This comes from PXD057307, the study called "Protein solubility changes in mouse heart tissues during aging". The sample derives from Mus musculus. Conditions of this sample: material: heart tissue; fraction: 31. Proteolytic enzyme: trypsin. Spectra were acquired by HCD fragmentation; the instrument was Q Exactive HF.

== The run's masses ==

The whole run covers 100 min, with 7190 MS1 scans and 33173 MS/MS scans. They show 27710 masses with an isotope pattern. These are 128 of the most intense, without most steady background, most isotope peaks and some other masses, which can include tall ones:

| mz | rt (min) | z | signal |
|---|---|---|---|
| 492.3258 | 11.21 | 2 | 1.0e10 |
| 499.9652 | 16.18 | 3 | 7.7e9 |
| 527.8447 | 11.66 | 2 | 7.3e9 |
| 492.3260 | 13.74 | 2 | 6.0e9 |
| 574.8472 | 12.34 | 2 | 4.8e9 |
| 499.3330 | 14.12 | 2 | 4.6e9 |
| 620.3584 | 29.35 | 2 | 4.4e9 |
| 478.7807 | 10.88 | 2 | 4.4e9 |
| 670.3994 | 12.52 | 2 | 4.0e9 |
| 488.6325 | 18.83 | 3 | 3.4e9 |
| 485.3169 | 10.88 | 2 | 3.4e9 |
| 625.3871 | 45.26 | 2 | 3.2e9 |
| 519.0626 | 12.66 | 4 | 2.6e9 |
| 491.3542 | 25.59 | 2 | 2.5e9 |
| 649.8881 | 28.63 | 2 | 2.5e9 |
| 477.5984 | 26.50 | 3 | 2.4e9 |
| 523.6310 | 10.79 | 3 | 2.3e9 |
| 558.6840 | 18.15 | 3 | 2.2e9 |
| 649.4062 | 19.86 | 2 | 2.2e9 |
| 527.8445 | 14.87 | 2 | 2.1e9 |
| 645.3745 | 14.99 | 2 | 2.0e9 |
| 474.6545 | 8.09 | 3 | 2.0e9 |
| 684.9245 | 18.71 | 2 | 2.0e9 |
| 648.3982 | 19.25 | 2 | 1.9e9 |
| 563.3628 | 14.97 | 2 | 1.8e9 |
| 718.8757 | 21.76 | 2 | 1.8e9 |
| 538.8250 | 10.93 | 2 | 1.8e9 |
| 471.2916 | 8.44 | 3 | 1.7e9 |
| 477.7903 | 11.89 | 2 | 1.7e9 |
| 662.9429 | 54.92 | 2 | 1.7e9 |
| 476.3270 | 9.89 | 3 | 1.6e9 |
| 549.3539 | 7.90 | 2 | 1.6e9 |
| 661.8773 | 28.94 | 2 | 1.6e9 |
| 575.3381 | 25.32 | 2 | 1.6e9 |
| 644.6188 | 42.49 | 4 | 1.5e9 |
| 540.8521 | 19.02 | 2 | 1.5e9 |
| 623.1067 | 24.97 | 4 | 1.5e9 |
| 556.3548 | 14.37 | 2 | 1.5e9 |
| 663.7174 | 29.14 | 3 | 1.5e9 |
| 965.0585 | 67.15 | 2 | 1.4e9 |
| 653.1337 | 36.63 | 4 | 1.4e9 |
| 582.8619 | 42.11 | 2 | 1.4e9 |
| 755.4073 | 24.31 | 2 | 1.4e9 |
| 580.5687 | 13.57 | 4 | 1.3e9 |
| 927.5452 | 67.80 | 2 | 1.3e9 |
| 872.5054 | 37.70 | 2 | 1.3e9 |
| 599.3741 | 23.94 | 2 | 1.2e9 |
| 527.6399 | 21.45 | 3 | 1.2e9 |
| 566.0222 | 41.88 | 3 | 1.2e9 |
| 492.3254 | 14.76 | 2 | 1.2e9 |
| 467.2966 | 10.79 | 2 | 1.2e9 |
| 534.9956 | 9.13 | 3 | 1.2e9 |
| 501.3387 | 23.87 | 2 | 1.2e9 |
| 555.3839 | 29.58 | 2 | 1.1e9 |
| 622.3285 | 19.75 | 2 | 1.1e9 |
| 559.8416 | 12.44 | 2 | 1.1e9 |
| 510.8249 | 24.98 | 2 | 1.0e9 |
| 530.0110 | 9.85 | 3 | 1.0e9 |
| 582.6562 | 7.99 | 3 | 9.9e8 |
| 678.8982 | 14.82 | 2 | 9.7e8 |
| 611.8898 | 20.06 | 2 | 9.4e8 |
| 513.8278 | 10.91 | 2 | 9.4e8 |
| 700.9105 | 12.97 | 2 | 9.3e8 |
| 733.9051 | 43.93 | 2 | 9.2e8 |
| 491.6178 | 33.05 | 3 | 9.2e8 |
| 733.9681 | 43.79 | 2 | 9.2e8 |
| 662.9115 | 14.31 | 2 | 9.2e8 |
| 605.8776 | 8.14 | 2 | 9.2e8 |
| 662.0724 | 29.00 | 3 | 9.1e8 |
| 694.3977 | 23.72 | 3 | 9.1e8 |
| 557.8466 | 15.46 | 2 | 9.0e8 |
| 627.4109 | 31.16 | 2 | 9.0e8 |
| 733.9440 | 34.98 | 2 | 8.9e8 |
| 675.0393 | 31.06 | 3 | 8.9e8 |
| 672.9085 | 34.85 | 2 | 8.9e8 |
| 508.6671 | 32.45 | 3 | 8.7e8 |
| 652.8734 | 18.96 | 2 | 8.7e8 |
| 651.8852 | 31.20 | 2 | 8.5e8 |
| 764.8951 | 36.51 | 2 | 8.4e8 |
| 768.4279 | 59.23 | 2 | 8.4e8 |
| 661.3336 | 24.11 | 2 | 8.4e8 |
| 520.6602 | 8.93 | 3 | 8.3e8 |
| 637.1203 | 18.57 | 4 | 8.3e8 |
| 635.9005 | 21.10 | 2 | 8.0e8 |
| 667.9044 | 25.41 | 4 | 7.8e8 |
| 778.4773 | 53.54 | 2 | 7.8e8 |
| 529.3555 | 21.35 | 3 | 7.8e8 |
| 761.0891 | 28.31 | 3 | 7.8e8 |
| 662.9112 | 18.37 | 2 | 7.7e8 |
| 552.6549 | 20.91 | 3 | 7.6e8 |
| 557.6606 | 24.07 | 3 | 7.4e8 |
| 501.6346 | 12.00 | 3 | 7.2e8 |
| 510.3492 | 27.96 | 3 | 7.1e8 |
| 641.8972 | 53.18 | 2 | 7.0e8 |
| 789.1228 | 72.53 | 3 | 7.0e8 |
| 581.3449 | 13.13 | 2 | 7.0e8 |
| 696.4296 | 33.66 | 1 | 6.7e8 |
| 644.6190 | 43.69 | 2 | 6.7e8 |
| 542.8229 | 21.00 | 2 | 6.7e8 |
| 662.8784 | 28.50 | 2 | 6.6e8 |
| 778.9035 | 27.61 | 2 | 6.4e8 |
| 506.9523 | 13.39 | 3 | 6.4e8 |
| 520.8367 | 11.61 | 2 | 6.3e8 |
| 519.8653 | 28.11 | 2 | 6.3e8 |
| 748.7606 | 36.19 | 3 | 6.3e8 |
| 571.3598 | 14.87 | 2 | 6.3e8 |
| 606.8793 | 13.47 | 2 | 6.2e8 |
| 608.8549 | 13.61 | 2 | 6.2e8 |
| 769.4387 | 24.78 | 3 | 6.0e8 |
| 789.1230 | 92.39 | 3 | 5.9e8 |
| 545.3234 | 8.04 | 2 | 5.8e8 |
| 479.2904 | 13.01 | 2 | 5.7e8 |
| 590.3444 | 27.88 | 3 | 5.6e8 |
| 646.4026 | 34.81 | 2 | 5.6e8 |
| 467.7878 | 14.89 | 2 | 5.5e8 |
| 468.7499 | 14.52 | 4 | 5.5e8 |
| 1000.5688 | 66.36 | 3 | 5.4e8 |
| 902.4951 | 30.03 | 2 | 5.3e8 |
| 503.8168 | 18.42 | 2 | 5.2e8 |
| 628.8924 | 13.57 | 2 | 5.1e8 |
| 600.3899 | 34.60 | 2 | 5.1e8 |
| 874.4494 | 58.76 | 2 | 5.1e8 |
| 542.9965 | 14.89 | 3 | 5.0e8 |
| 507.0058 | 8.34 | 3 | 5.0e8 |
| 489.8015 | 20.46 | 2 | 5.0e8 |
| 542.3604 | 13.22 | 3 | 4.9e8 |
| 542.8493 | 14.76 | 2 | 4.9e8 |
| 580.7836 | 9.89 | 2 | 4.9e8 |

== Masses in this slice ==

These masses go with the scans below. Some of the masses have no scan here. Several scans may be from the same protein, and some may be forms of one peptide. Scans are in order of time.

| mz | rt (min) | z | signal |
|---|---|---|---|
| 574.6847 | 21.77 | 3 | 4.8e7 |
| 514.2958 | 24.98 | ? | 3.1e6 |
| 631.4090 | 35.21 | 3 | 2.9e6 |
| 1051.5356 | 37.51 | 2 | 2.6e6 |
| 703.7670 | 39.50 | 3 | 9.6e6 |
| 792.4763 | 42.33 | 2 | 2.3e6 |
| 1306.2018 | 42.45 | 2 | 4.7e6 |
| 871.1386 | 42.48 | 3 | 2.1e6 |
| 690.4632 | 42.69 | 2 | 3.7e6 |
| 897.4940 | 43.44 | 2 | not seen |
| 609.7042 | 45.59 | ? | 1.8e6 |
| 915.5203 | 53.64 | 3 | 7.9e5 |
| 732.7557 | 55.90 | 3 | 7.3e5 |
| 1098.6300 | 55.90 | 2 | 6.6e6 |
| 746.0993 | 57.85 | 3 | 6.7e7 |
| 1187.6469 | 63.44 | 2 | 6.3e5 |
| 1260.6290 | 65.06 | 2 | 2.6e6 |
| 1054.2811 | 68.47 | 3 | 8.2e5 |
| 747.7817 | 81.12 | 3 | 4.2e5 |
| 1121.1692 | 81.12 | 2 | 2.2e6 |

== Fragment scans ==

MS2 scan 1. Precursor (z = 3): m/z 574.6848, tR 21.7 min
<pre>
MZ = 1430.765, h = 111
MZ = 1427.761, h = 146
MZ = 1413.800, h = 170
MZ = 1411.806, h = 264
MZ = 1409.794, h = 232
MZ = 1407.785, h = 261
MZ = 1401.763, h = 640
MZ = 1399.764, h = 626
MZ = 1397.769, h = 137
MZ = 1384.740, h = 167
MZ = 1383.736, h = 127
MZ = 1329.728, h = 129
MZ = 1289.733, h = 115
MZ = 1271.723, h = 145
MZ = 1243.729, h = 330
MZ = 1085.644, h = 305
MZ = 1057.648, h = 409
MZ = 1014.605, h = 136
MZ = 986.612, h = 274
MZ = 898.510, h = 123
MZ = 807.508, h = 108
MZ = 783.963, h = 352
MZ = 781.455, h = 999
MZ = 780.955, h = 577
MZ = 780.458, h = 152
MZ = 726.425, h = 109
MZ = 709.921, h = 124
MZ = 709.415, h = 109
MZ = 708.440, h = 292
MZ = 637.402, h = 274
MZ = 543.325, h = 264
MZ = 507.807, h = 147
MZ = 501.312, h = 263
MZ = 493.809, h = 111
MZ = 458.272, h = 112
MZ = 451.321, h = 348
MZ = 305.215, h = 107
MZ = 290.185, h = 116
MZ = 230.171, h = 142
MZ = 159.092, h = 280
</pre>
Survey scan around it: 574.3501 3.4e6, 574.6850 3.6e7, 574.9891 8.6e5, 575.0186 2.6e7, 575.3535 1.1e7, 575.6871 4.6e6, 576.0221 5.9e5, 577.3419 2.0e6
Assignments:
451.321 y1
637.402 y2
708.440 y3
807.508 y4
458.272 b6^2+
1014.605 b7
507.807 b7^2+
1085.644 b8
543.325 b8^2+
1271.723 b9
501.312 b2-NH3
726.425 b4-NH3
898.510 b6-NH3
986.612 a7
1057.648 a8
1243.729 a9
159.092 W immonium
305.215 cleaved tag
First choice: [+304.2071]-GRPQATVAWK[+304.2071] [probable]
Protein: Titin (Ttn, A2ASS6)

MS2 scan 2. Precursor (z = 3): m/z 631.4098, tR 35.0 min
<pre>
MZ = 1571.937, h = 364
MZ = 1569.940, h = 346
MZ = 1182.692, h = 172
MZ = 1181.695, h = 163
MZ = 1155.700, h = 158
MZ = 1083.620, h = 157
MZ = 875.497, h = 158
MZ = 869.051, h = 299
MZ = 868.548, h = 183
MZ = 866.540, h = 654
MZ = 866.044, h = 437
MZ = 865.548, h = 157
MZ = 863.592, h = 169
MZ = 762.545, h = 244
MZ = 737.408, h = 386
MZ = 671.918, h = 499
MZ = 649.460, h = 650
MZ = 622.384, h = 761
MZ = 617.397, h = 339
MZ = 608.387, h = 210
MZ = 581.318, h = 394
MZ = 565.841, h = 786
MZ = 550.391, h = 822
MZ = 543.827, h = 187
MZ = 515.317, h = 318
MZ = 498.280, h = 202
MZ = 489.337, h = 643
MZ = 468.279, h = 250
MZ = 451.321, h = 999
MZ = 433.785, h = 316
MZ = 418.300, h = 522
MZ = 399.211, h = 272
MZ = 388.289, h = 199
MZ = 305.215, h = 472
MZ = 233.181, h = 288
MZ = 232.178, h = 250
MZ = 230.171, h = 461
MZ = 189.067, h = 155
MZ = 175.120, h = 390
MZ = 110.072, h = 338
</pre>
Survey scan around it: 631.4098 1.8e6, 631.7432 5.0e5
Assignments:
451.321 y1
550.391 y2
649.460 y3
762.545 y4
863.592 y5
1155.700 y7
433.785 b2^2+
515.317 b3^2+
565.841 b4^2+
622.384 b5^2+
671.918 b6^2+
305.215 cleaved tag
First choice: [+304.2071]-K[+304.2071]EYTIVVK[+304.2071] [secure]
Protein: Titin (Ttn, A2ASS6)

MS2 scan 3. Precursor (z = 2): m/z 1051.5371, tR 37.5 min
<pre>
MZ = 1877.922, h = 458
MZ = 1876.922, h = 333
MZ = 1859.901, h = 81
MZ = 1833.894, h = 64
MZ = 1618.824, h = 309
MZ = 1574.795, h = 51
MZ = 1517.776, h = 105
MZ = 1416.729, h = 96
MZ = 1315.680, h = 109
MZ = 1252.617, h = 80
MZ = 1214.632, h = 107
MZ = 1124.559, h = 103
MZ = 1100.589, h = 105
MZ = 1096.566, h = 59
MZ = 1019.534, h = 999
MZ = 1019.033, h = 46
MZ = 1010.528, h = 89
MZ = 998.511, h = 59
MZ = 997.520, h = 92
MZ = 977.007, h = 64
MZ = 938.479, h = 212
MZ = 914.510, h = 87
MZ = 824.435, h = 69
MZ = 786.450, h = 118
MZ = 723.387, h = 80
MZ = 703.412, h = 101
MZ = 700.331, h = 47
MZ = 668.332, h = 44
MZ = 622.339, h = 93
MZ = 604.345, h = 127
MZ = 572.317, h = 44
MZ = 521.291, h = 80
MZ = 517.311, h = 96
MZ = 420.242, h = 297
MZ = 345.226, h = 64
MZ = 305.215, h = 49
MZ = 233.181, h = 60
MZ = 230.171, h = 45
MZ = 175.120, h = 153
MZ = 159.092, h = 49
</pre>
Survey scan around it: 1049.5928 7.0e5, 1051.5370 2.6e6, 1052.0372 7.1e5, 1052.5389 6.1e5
Assignments:
175.120 y1
345.226 y3
517.311 y5
604.345 y6
703.412 y7
420.242 b1
521.291 b2
622.339 b3
723.387 b4
824.435 b5
938.479 b6
1124.559 b7
1252.617 b8
786.450 y8-CH4SO
914.510 y9-CH4SO
1100.589 y10-CH4SO
1214.632 y11-CH4SO
1315.680 y12-CH4SO
1416.729 y13-CH4SO
1517.776 y14-CH4SO
1618.824 y15-CH4SO
1096.566 a7
1019.534 prec-CH4SO^2+
159.092 W immonium
305.215 cleaved tag
First choice: [+304.2071]-DTTTTNWQM[+15.9949]VSATVAR [secure]
Protein: Titin (Ttn, A2ASS6)

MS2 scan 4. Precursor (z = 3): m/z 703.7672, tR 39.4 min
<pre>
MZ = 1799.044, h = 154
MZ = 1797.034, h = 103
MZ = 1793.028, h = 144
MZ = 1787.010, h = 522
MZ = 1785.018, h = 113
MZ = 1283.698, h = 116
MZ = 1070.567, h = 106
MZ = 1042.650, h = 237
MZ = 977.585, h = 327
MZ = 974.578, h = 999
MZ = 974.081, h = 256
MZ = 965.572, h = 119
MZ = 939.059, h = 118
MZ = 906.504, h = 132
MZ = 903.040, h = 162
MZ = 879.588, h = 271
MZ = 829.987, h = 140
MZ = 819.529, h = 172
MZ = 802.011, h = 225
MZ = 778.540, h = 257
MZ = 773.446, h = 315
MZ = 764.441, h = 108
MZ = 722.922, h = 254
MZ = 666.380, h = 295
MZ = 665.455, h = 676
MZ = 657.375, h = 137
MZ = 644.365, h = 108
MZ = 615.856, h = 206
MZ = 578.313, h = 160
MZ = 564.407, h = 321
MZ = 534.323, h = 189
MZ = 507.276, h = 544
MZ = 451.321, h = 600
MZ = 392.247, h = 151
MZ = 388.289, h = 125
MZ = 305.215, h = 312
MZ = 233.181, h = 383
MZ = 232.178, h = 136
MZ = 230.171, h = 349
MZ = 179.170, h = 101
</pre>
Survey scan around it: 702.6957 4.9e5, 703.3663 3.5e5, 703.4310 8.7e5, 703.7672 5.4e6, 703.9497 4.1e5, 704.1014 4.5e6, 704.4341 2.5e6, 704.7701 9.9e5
Assignments:
451.321 y1
564.407 y2
665.455 y3
778.540 y4
879.588 y5
1042.650 y6
802.011 y9^2+
392.247 b1
507.276 b2
578.313 b3
534.323 b5^2+
615.856 b6^2+
666.380 b7^2+
722.922 b8^2+
773.446 b9^2+
829.987 b10^2+
657.375 b7-H2O^2+
764.441 b9-H2O^2+
305.215 cleaved tag
First choice: [+304.2071]-SDAGK[+304.2071]YTITLK[+304.2071] [secure]
Protein: Titin (Ttn, A2ASS6)

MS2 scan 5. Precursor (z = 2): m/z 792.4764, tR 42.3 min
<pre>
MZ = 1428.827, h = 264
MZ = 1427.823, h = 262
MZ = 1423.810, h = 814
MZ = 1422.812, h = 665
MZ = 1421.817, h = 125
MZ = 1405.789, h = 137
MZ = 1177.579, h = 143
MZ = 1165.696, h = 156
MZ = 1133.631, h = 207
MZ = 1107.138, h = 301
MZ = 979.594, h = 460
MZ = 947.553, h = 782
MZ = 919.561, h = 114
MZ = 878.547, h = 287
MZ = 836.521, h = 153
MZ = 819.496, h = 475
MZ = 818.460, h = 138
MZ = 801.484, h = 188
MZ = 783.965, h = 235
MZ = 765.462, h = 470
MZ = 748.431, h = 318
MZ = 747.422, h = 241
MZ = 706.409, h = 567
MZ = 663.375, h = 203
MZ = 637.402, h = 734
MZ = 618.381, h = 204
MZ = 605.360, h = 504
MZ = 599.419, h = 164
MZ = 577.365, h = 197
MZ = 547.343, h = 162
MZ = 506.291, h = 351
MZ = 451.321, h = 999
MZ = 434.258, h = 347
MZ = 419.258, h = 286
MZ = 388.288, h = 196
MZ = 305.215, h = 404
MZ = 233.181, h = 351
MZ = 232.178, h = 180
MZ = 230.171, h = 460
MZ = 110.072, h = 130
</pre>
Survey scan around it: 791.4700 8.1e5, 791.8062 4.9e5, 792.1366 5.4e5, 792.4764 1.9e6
Assignments:
451.321 y1
637.402 y2
765.462 y3
878.547 y4
979.594 y5
1165.696 y7
419.258 b1
506.291 b2
605.360 b3
706.409 b4
819.496 b5
947.553 b6
1133.631 b7
748.431 y3-NH3
801.484 b5-H2O
577.365 a3
919.561 a6
783.965 prec-NH3^2+
305.215 cleaved tag
First choice: [+304.2071]-NSVTLQWK[+304.2071] [secure]
Protein: Titin (Ttn, A2ASS6)

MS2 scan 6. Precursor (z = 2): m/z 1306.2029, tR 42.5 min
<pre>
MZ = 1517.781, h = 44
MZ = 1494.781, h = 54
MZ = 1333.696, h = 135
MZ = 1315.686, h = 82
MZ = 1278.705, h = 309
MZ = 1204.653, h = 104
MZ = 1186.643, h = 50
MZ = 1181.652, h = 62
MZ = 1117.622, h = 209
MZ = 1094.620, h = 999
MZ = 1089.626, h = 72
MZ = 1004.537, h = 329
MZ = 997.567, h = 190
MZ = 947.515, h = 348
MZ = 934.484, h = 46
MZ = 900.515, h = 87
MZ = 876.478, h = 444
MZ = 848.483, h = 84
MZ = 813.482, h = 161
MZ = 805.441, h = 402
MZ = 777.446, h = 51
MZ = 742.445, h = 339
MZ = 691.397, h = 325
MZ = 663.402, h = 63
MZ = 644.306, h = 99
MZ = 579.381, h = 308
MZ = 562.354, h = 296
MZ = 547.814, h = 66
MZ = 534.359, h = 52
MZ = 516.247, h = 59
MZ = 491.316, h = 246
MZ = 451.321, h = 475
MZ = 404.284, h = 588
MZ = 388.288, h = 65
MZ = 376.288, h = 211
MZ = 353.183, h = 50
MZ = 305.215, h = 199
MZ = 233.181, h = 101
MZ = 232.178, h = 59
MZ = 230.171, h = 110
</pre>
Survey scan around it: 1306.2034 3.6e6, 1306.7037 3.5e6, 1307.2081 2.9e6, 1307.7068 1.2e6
Assignments:
451.321 y1
579.381 y2
742.445 y3
813.482 y4
900.515 y5
997.567 y6
1094.620 y7
1181.652 y8
1278.705 y9
1494.781 y11
404.284 b1
491.316 b2
562.354 b3
691.397 b4
805.441 b5
876.478 b6
947.515 b7
1004.537 b8
1117.622 b9
1204.653 b10
1333.696 b11
1517.781 b13
1186.643 b10-H2O
1315.686 b11-H2O
376.288 a1
534.359 a3
663.402 a4
777.446 a5
848.483 a6
1089.626 a9
353.183 internal PPSA
516.247 internal PPSAY
644.306 internal PPSAYQ
305.215 cleaved tag
First choice: [+304.2071]-VSAENAAGLSEPSPPSAYQK[+304.2071] [secure]
Protein: Titin (Ttn, A2ASS6)

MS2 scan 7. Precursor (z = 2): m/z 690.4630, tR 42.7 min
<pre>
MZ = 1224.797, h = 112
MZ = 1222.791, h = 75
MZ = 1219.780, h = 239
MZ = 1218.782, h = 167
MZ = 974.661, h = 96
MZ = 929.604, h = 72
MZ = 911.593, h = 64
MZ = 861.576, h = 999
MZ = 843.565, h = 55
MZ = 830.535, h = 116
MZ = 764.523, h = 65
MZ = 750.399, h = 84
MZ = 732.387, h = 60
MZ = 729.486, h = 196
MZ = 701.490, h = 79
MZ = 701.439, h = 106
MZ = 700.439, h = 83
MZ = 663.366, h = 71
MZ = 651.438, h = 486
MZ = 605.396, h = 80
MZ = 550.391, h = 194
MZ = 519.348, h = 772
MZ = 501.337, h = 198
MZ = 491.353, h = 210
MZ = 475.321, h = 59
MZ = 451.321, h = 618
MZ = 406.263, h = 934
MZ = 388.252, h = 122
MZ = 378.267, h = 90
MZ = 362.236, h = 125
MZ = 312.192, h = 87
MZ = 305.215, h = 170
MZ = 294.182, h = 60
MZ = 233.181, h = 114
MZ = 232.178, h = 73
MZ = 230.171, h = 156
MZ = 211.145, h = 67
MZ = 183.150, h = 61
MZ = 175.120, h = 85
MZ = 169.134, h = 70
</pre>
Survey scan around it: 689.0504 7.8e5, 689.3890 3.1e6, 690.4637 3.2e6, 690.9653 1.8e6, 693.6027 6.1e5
Assignments:
451.321 y1
550.391 y2
651.438 y3
764.523 y4
861.576 y5
974.661 y6
406.263 b1
519.348 b2
729.486 b4
830.535 b5
929.604 b6
843.565 y5-H2O
501.337 b2-H2O
911.593 b6-H2O
378.267 a1
491.353 a2
701.490 a4
183.150 internal IP-CO
211.145 internal IP
294.182 internal PIT-H2O
312.192 internal PIT
305.215 cleaved tag
First choice: [+304.2071]-TIPITVK[+304.2071] [secure]
Protein: Titin (Ttn, A2ASS6)

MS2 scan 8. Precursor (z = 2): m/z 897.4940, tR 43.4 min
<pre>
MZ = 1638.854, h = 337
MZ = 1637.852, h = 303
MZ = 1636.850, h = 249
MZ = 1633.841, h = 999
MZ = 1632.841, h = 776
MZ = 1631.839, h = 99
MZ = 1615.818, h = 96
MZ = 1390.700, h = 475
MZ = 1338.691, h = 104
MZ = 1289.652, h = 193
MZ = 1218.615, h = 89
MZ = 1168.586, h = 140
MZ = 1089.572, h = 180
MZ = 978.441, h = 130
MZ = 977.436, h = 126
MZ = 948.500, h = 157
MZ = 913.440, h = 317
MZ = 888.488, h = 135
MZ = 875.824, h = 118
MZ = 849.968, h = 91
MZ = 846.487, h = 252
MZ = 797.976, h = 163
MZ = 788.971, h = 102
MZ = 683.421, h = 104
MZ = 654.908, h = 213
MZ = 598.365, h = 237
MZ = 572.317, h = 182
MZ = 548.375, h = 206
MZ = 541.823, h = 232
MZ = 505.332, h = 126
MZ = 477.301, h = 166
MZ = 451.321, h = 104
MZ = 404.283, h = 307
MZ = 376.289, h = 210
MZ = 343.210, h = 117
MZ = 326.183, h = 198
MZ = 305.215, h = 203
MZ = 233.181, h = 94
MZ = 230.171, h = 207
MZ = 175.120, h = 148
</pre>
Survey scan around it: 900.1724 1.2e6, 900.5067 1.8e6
Assignments:
175.120 y1
343.210 y3
683.421 y7
846.487 y8
1089.572 y10
1218.615 y11
1289.652 y12
1390.700 y13
404.283 b1
505.332 b2
948.500 b6
1168.586 b8
1338.691 b10
326.183 y3-NH3
376.289 a1
548.375 a3
888.488 prec-H2O^2+
305.215 cleaved tag
First choice: [+304.2071]-VTAENEYGIGLPAR [secure]
Protein: Titin (Ttn, A2ASS6)

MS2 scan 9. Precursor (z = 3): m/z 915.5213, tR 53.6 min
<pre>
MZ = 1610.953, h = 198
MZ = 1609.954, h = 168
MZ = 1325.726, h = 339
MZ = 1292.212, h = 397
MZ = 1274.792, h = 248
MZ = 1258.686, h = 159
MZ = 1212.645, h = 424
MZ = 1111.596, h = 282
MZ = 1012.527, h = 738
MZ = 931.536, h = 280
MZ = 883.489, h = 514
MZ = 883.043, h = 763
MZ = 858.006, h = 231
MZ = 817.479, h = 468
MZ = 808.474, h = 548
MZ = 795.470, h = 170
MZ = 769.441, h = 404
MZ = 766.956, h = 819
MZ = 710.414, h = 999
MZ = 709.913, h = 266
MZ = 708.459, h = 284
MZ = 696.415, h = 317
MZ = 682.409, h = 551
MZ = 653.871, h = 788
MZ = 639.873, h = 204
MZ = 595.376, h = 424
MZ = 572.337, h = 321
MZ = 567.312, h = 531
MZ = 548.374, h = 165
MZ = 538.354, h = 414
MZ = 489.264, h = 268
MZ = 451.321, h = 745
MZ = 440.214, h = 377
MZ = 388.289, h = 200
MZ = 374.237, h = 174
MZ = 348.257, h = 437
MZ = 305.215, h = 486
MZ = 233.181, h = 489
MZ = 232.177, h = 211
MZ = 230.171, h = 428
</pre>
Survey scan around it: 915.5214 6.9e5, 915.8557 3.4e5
Assignments:
451.321 y1
538.354 y2
595.376 y3
682.409 y4
769.441 y5
883.489 y6
1012.527 y7
1111.596 y8
1212.645 y9
1325.726 y10
567.312 b2
572.337 b5^2+
653.871 b6^2+
710.414 b7^2+
766.956 b8^2+
817.479 b9^2+
931.536 b11^2+
808.474 b9-H2O^2+
858.006 b10-H2O^2+
305.215 cleaved tag
First choice: [+304.2071]-FDSGK[+304.2071]YILTVENSSGSK[+304.2071] [secure]
Protein: Titin (Ttn, A2ASS6)

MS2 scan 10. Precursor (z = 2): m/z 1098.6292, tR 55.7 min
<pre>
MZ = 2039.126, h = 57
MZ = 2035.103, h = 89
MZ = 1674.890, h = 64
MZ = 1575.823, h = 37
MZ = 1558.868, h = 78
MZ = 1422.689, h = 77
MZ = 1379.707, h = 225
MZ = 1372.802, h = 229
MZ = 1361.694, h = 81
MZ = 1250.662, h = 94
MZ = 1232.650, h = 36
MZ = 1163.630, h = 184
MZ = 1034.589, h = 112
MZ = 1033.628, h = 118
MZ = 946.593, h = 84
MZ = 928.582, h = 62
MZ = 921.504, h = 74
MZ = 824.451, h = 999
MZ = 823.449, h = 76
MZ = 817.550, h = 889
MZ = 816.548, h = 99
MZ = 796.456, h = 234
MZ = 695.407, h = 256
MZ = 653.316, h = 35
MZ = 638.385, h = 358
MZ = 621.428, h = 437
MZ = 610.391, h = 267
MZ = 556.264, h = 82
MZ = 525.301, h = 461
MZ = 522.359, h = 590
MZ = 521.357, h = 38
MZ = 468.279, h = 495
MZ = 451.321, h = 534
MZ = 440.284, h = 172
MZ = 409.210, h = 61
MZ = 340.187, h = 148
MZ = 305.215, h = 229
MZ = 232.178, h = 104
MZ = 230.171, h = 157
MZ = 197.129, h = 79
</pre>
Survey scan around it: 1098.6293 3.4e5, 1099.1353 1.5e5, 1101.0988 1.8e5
Assignments:
451.321 y1
522.359 y2
621.428 y3
817.550 y5
946.593 y6
1033.628 y7
1372.802 y10
1558.868 y12
468.279 b1
525.301 b2
638.385 b3
695.407 b4
824.451 b5
921.504 b6
1034.589 b7
1163.630 b8
1250.662 b9
1379.707 b10
1575.823 b12
1674.890 b13
928.582 y6-H2O
1232.650 b9-H2O
1361.694 b10-H2O
440.284 a1
610.391 a3
796.456 a5
197.129 internal PV
340.187 internal EPL
556.264 internal PLESE
653.316 internal PLESEP
305.215 cleaved tag
First choice: [+304.2071]-YGIGEPLESEPVVAK[+304.2071] [secure]
Protein: Titin (Ttn, A2ASS6)

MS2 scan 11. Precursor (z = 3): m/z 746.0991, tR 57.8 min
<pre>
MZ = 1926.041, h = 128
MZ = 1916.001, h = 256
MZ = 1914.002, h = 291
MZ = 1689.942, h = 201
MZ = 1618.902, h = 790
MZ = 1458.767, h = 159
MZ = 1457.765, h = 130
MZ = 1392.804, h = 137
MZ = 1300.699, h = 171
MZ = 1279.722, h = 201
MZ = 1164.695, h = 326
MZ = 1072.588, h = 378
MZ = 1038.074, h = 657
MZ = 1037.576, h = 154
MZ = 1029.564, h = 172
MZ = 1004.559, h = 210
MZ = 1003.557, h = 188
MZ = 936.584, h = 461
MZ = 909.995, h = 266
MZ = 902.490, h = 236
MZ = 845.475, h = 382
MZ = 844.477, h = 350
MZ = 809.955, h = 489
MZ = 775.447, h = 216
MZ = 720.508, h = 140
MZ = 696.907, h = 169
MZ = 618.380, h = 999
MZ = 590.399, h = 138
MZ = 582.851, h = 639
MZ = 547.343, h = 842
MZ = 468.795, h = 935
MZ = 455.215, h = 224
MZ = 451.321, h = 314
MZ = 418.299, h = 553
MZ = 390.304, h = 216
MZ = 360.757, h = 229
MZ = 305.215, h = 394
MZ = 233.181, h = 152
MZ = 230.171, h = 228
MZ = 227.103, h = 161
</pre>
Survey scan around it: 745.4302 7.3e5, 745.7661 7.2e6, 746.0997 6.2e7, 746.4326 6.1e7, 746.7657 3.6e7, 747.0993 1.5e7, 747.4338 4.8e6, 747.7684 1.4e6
Assignments:
451.321 y1
720.508 y3
360.757 y3^2+
936.584 y5
468.795 y5^2+
1164.695 y7
582.851 y7^2+
1279.722 y8
1392.804 y9
696.907 y9^2+
1618.902 y11
809.955 y11^2+
1689.942 y12
845.475 y12^2+
909.995 y13^2+
418.299 b1
547.343 b2
618.380 b3
844.477 b5
1072.588 b7
1300.699 b9
590.399 y2-NH3
390.304 a1
227.103 internal PE
455.215 internal PELD
305.215 cleaved tag
First choice: [+304.2071]-LEAPELDLDSELRK[+304.2071] [secure]
Protein: Titin (Ttn, A2ASS6)

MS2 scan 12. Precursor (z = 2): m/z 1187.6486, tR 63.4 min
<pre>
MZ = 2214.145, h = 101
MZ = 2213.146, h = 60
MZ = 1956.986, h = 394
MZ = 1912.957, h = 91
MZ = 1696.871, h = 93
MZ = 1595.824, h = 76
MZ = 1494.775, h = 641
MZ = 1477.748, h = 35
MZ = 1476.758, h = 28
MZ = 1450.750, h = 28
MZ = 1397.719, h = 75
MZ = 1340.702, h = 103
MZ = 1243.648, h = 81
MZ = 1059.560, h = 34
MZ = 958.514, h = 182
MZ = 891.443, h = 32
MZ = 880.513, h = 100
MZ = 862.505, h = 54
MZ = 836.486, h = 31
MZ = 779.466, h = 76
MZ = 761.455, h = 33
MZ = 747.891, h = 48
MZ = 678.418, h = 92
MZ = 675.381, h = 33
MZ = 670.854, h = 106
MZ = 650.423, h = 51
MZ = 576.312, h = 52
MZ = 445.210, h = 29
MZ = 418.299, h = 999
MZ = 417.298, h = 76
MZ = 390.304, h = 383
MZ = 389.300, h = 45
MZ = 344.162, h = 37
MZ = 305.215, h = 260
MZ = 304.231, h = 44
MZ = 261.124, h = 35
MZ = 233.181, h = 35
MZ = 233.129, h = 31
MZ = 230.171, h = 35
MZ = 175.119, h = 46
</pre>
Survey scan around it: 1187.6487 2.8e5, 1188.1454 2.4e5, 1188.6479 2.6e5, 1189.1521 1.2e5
Assignments:
175.119 y1
576.312 y5
675.381 y6
958.514 y8
1059.560 y9
1243.648 y11
1340.702 y12
670.854 y12^2+
1397.719 y13
1494.775 y14
747.891 y14^2+
1595.824 y15
1696.871 y16
1956.986 y18
418.299 b1
678.418 b3
779.466 b4
880.513 b5
1476.758 y14-H2O
1477.748 y14-NH3
761.455 b4-H2O
862.505 b5-H2O
390.304 a1
650.423 a3
233.129 internal PY-CO
261.124 internal PY
305.215 cleaved tag
First choice: [+304.2071]-LPYTTPGPPSTPWVSNVTR [secure]
Protein: Titin (Ttn, A2ASS6)

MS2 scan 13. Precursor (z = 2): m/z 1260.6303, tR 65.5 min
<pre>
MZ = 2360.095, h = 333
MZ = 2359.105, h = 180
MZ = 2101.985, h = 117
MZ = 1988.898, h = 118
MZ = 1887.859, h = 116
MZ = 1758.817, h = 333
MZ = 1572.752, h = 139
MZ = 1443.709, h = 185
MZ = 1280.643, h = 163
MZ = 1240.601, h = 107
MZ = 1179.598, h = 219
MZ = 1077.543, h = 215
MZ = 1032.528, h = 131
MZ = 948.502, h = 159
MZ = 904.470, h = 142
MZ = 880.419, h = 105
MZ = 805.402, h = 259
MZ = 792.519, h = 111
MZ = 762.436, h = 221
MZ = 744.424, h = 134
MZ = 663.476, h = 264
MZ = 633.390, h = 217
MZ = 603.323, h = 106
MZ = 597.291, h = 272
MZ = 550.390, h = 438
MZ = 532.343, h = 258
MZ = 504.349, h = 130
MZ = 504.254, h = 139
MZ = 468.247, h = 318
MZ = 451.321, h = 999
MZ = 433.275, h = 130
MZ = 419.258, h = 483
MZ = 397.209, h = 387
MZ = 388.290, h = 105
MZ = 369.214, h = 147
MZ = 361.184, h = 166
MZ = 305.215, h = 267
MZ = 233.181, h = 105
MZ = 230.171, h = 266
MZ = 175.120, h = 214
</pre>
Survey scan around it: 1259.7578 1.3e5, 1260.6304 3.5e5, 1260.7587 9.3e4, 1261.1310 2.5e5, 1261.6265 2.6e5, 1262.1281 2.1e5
Assignments:
175.120 y1
504.254 y5
603.323 y6
805.402 y8
904.470 y9
1032.528 y10
1179.598 y11
1280.643 y12
1443.709 y13
1572.752 y14
1758.817 y16
1887.859 y17
1988.898 y18
2101.985 y19
419.258 b1
532.343 b2
633.390 b3
762.436 b4
948.502 b6
1077.543 b7
1240.601 b8
744.424 b4-H2O
504.349 a2
305.215 cleaved tag
First choice: [+304.2071]-NLTEGEEYTFQVMAVNSAGR [secure]
Protein: Titin (Ttn, A2ASS6)

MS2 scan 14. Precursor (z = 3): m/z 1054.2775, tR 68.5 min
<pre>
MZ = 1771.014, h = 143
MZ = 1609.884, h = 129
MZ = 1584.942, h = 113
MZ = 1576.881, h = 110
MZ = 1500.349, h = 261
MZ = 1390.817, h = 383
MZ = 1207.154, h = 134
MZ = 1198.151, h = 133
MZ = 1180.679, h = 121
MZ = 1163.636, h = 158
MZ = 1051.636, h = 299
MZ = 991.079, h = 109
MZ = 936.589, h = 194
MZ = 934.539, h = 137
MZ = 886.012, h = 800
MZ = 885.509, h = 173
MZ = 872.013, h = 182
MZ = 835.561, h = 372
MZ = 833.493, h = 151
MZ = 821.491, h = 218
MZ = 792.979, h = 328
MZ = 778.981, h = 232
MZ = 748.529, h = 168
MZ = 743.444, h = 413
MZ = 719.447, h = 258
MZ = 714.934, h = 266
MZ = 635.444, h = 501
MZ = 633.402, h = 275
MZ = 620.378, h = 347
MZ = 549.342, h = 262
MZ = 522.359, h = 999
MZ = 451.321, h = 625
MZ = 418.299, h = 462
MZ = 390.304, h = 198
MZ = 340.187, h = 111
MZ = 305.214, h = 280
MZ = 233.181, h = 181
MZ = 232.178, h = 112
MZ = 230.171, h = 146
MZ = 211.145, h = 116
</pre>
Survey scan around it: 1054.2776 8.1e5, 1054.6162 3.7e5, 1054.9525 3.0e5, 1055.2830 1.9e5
Assignments:
451.321 y1
522.359 y2
635.444 y3
748.529 y4
835.561 y5
1051.636 y7
1180.679 y8
1390.817 y10
1576.881 y12
418.299 b1
549.342 b2
620.378 b3
719.447 b4
833.493 b5
633.402 b6^2+
714.934 b7^2+
743.444 b8^2+
1584.942 b9
792.979 b9^2+
821.491 b10^2+
1771.014 b11
886.012 b11^2+
934.539 b12^2+
991.079 b13^2+
1163.636 b16^2+
1207.154 b17^2+
1198.151 b17-H2O^2+
390.304 a1
211.145 internal PL
340.187 internal EPL
305.214 cleaved tag
First choice: [+304.2071]-IMAVNK[+304.2071]YGVGEPLESESLIAK[+304.2071] [secure]
Protein: Titin (Ttn, A2ASS6)

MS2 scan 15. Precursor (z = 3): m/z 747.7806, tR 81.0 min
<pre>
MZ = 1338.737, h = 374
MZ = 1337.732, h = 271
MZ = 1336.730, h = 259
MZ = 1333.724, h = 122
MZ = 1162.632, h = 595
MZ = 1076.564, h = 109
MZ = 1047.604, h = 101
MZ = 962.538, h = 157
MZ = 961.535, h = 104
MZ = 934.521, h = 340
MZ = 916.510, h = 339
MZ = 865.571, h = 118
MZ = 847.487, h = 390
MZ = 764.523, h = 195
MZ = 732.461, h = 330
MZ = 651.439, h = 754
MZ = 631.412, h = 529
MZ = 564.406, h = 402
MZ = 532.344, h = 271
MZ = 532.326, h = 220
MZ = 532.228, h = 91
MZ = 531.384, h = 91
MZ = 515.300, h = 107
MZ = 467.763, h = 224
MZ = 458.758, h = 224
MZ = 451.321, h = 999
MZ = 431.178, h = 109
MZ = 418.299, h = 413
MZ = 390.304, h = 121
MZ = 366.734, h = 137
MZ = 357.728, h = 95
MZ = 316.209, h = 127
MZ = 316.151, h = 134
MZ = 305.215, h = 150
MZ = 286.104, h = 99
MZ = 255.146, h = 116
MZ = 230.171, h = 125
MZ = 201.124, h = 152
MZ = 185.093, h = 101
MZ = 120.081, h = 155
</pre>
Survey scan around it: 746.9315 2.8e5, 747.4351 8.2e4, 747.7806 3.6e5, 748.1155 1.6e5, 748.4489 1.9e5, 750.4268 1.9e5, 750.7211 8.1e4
Assignments:
451.321 y1
564.406 y2
651.439 y3
764.523 y4
865.571 y5
418.299 b1
532.344 b2
631.412 b3
732.461 b4
847.487 b5
934.521 b6
1047.604 b7
1162.632 b8
916.510 b6-H2O
390.304 a1
201.124 internal VT
316.151 internal VTD
431.178 internal DSLD
305.215 cleaved tag
First choice: [+304.2071]-INVTDSLDLTTLSIK[+304.2071] [secure]
Protein: Titin (Ttn, A2ASS6)

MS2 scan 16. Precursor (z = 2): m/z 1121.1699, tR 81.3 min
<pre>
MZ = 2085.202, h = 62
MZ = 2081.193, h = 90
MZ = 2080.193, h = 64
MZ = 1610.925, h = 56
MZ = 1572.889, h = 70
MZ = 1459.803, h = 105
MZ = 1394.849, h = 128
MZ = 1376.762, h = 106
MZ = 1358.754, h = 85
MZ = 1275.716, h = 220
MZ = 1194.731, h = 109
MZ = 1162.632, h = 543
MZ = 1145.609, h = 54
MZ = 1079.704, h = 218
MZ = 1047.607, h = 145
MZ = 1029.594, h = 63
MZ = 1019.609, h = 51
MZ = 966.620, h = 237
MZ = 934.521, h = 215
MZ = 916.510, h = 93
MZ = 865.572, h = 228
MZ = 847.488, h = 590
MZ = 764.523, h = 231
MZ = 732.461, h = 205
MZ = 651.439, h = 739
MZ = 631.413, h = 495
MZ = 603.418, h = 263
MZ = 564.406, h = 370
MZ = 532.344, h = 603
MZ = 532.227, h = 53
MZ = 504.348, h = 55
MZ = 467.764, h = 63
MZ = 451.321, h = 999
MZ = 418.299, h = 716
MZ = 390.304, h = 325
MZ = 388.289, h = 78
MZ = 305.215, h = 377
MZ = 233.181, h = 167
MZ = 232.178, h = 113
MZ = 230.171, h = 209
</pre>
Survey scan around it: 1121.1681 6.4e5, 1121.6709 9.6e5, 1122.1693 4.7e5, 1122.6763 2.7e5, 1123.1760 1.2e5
Same neutral mass as scan 15, at another charge and at about the same time. Recurring here: scan 15's b6, b7, b8, y1, y2, y3, y4 and y5.
Assignments:
451.321 y1
564.406 y2
651.439 y3
764.523 y4
865.572 y5
966.620 y6
1079.704 y7
1194.731 y8
1394.849 y10
1610.925 y12
418.299 b1
532.344 b2
631.413 b3
732.461 b4
847.488 b5
934.521 b6
1047.607 b7
1162.632 b8
1275.716 b9
1376.762 b10
916.510 b6-H2O
1029.594 b7-H2O
1145.609 b8-NH3
1358.754 b10-H2O
1459.803 b11-H2O
1572.889 b12-H2O
390.304 a1
504.348 a2
603.418 a3
1019.609 a7
305.215 cleaved tag
First choice: [+304.2071]-INVTDSLDLTTLSIK[+304.2071] [secure]
Protein: Titin (Ttn, A2ASS6)

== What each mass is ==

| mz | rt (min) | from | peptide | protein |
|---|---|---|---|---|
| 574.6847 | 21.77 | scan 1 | [+304.2071]-GRPQATVAWK[+304.2071] | Ttn |
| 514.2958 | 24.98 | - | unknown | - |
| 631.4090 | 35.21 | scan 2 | [+304.2071]-K[+304.2071]EYTIVVK[+304.2071] | Ttn |
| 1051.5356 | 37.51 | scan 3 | [+304.2071]-DTTTTNWQM[+15.9949]VSATVAR | Ttn |
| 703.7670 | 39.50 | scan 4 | [+304.2071]-SDAGK[+304.2071]YTITLK[+304.2071] | Ttn |
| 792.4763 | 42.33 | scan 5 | [+304.2071]-NSVTLQWK[+304.2071] | Ttn |
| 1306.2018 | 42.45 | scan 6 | [+304.2071]-VSAENAAGLSEPSPPSAYQK[+304.2071] | Ttn |
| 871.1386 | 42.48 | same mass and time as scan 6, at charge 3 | [+304.2071]-VSAENAAGLSEPSPPSAYQK[+304.2071] | Ttn |
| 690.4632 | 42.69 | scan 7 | [+304.2071]-TIPITVK[+304.2071] | Ttn |
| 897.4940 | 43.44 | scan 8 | [+304.2071]-VTAENEYGIGLPAR | Ttn |
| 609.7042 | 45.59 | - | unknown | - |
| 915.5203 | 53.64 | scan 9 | [+304.2071]-FDSGK[+304.2071]YILTVENSSGSK[+304.2071] | Ttn |
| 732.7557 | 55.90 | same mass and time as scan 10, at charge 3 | [+304.2071]-YGIGEPLESEPVVAK[+304.2071] | Ttn |
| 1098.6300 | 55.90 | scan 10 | [+304.2071]-YGIGEPLESEPVVAK[+304.2071] | Ttn |
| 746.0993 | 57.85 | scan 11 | [+304.2071]-LEAPELDLDSELRK[+304.2071] | Ttn |
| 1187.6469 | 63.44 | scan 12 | [+304.2071]-LPYTTPGPPSTPWVSNVTR | Ttn |
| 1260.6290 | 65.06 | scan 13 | [+304.2071]-NLTEGEEYTFQVMAVNSAGR | Ttn |
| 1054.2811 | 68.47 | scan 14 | [+304.2071]-IMAVNK[+304.2071]YGVGEPLESESLIAK[+304.2071] | Ttn |
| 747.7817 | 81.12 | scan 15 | [+304.2071]-INVTDSLDLTTLSIK[+304.2071] | Ttn |
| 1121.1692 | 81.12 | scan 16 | [+304.2071]-INVTDSLDLTTLSIK[+304.2071] | Ttn |

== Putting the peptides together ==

- Scans 1, 2, 3, 4, 5, 6, 7, 8, 9, 10, 11, 12, 13, 14, 15 and 16: 15 peptides of Titin (Ttn, A2ASS6). These scans cover residues 21564-21571, 21837-21847, 22815-22834, 23713-23729, 24242-24249, 24500-24520, 24600-24619, 24896-24909, 25065-25079, 25808-25821, 26235-26250, 26580-26586, 27209-27218, 28454-28472 and 28835-28849 of its 35213 residues.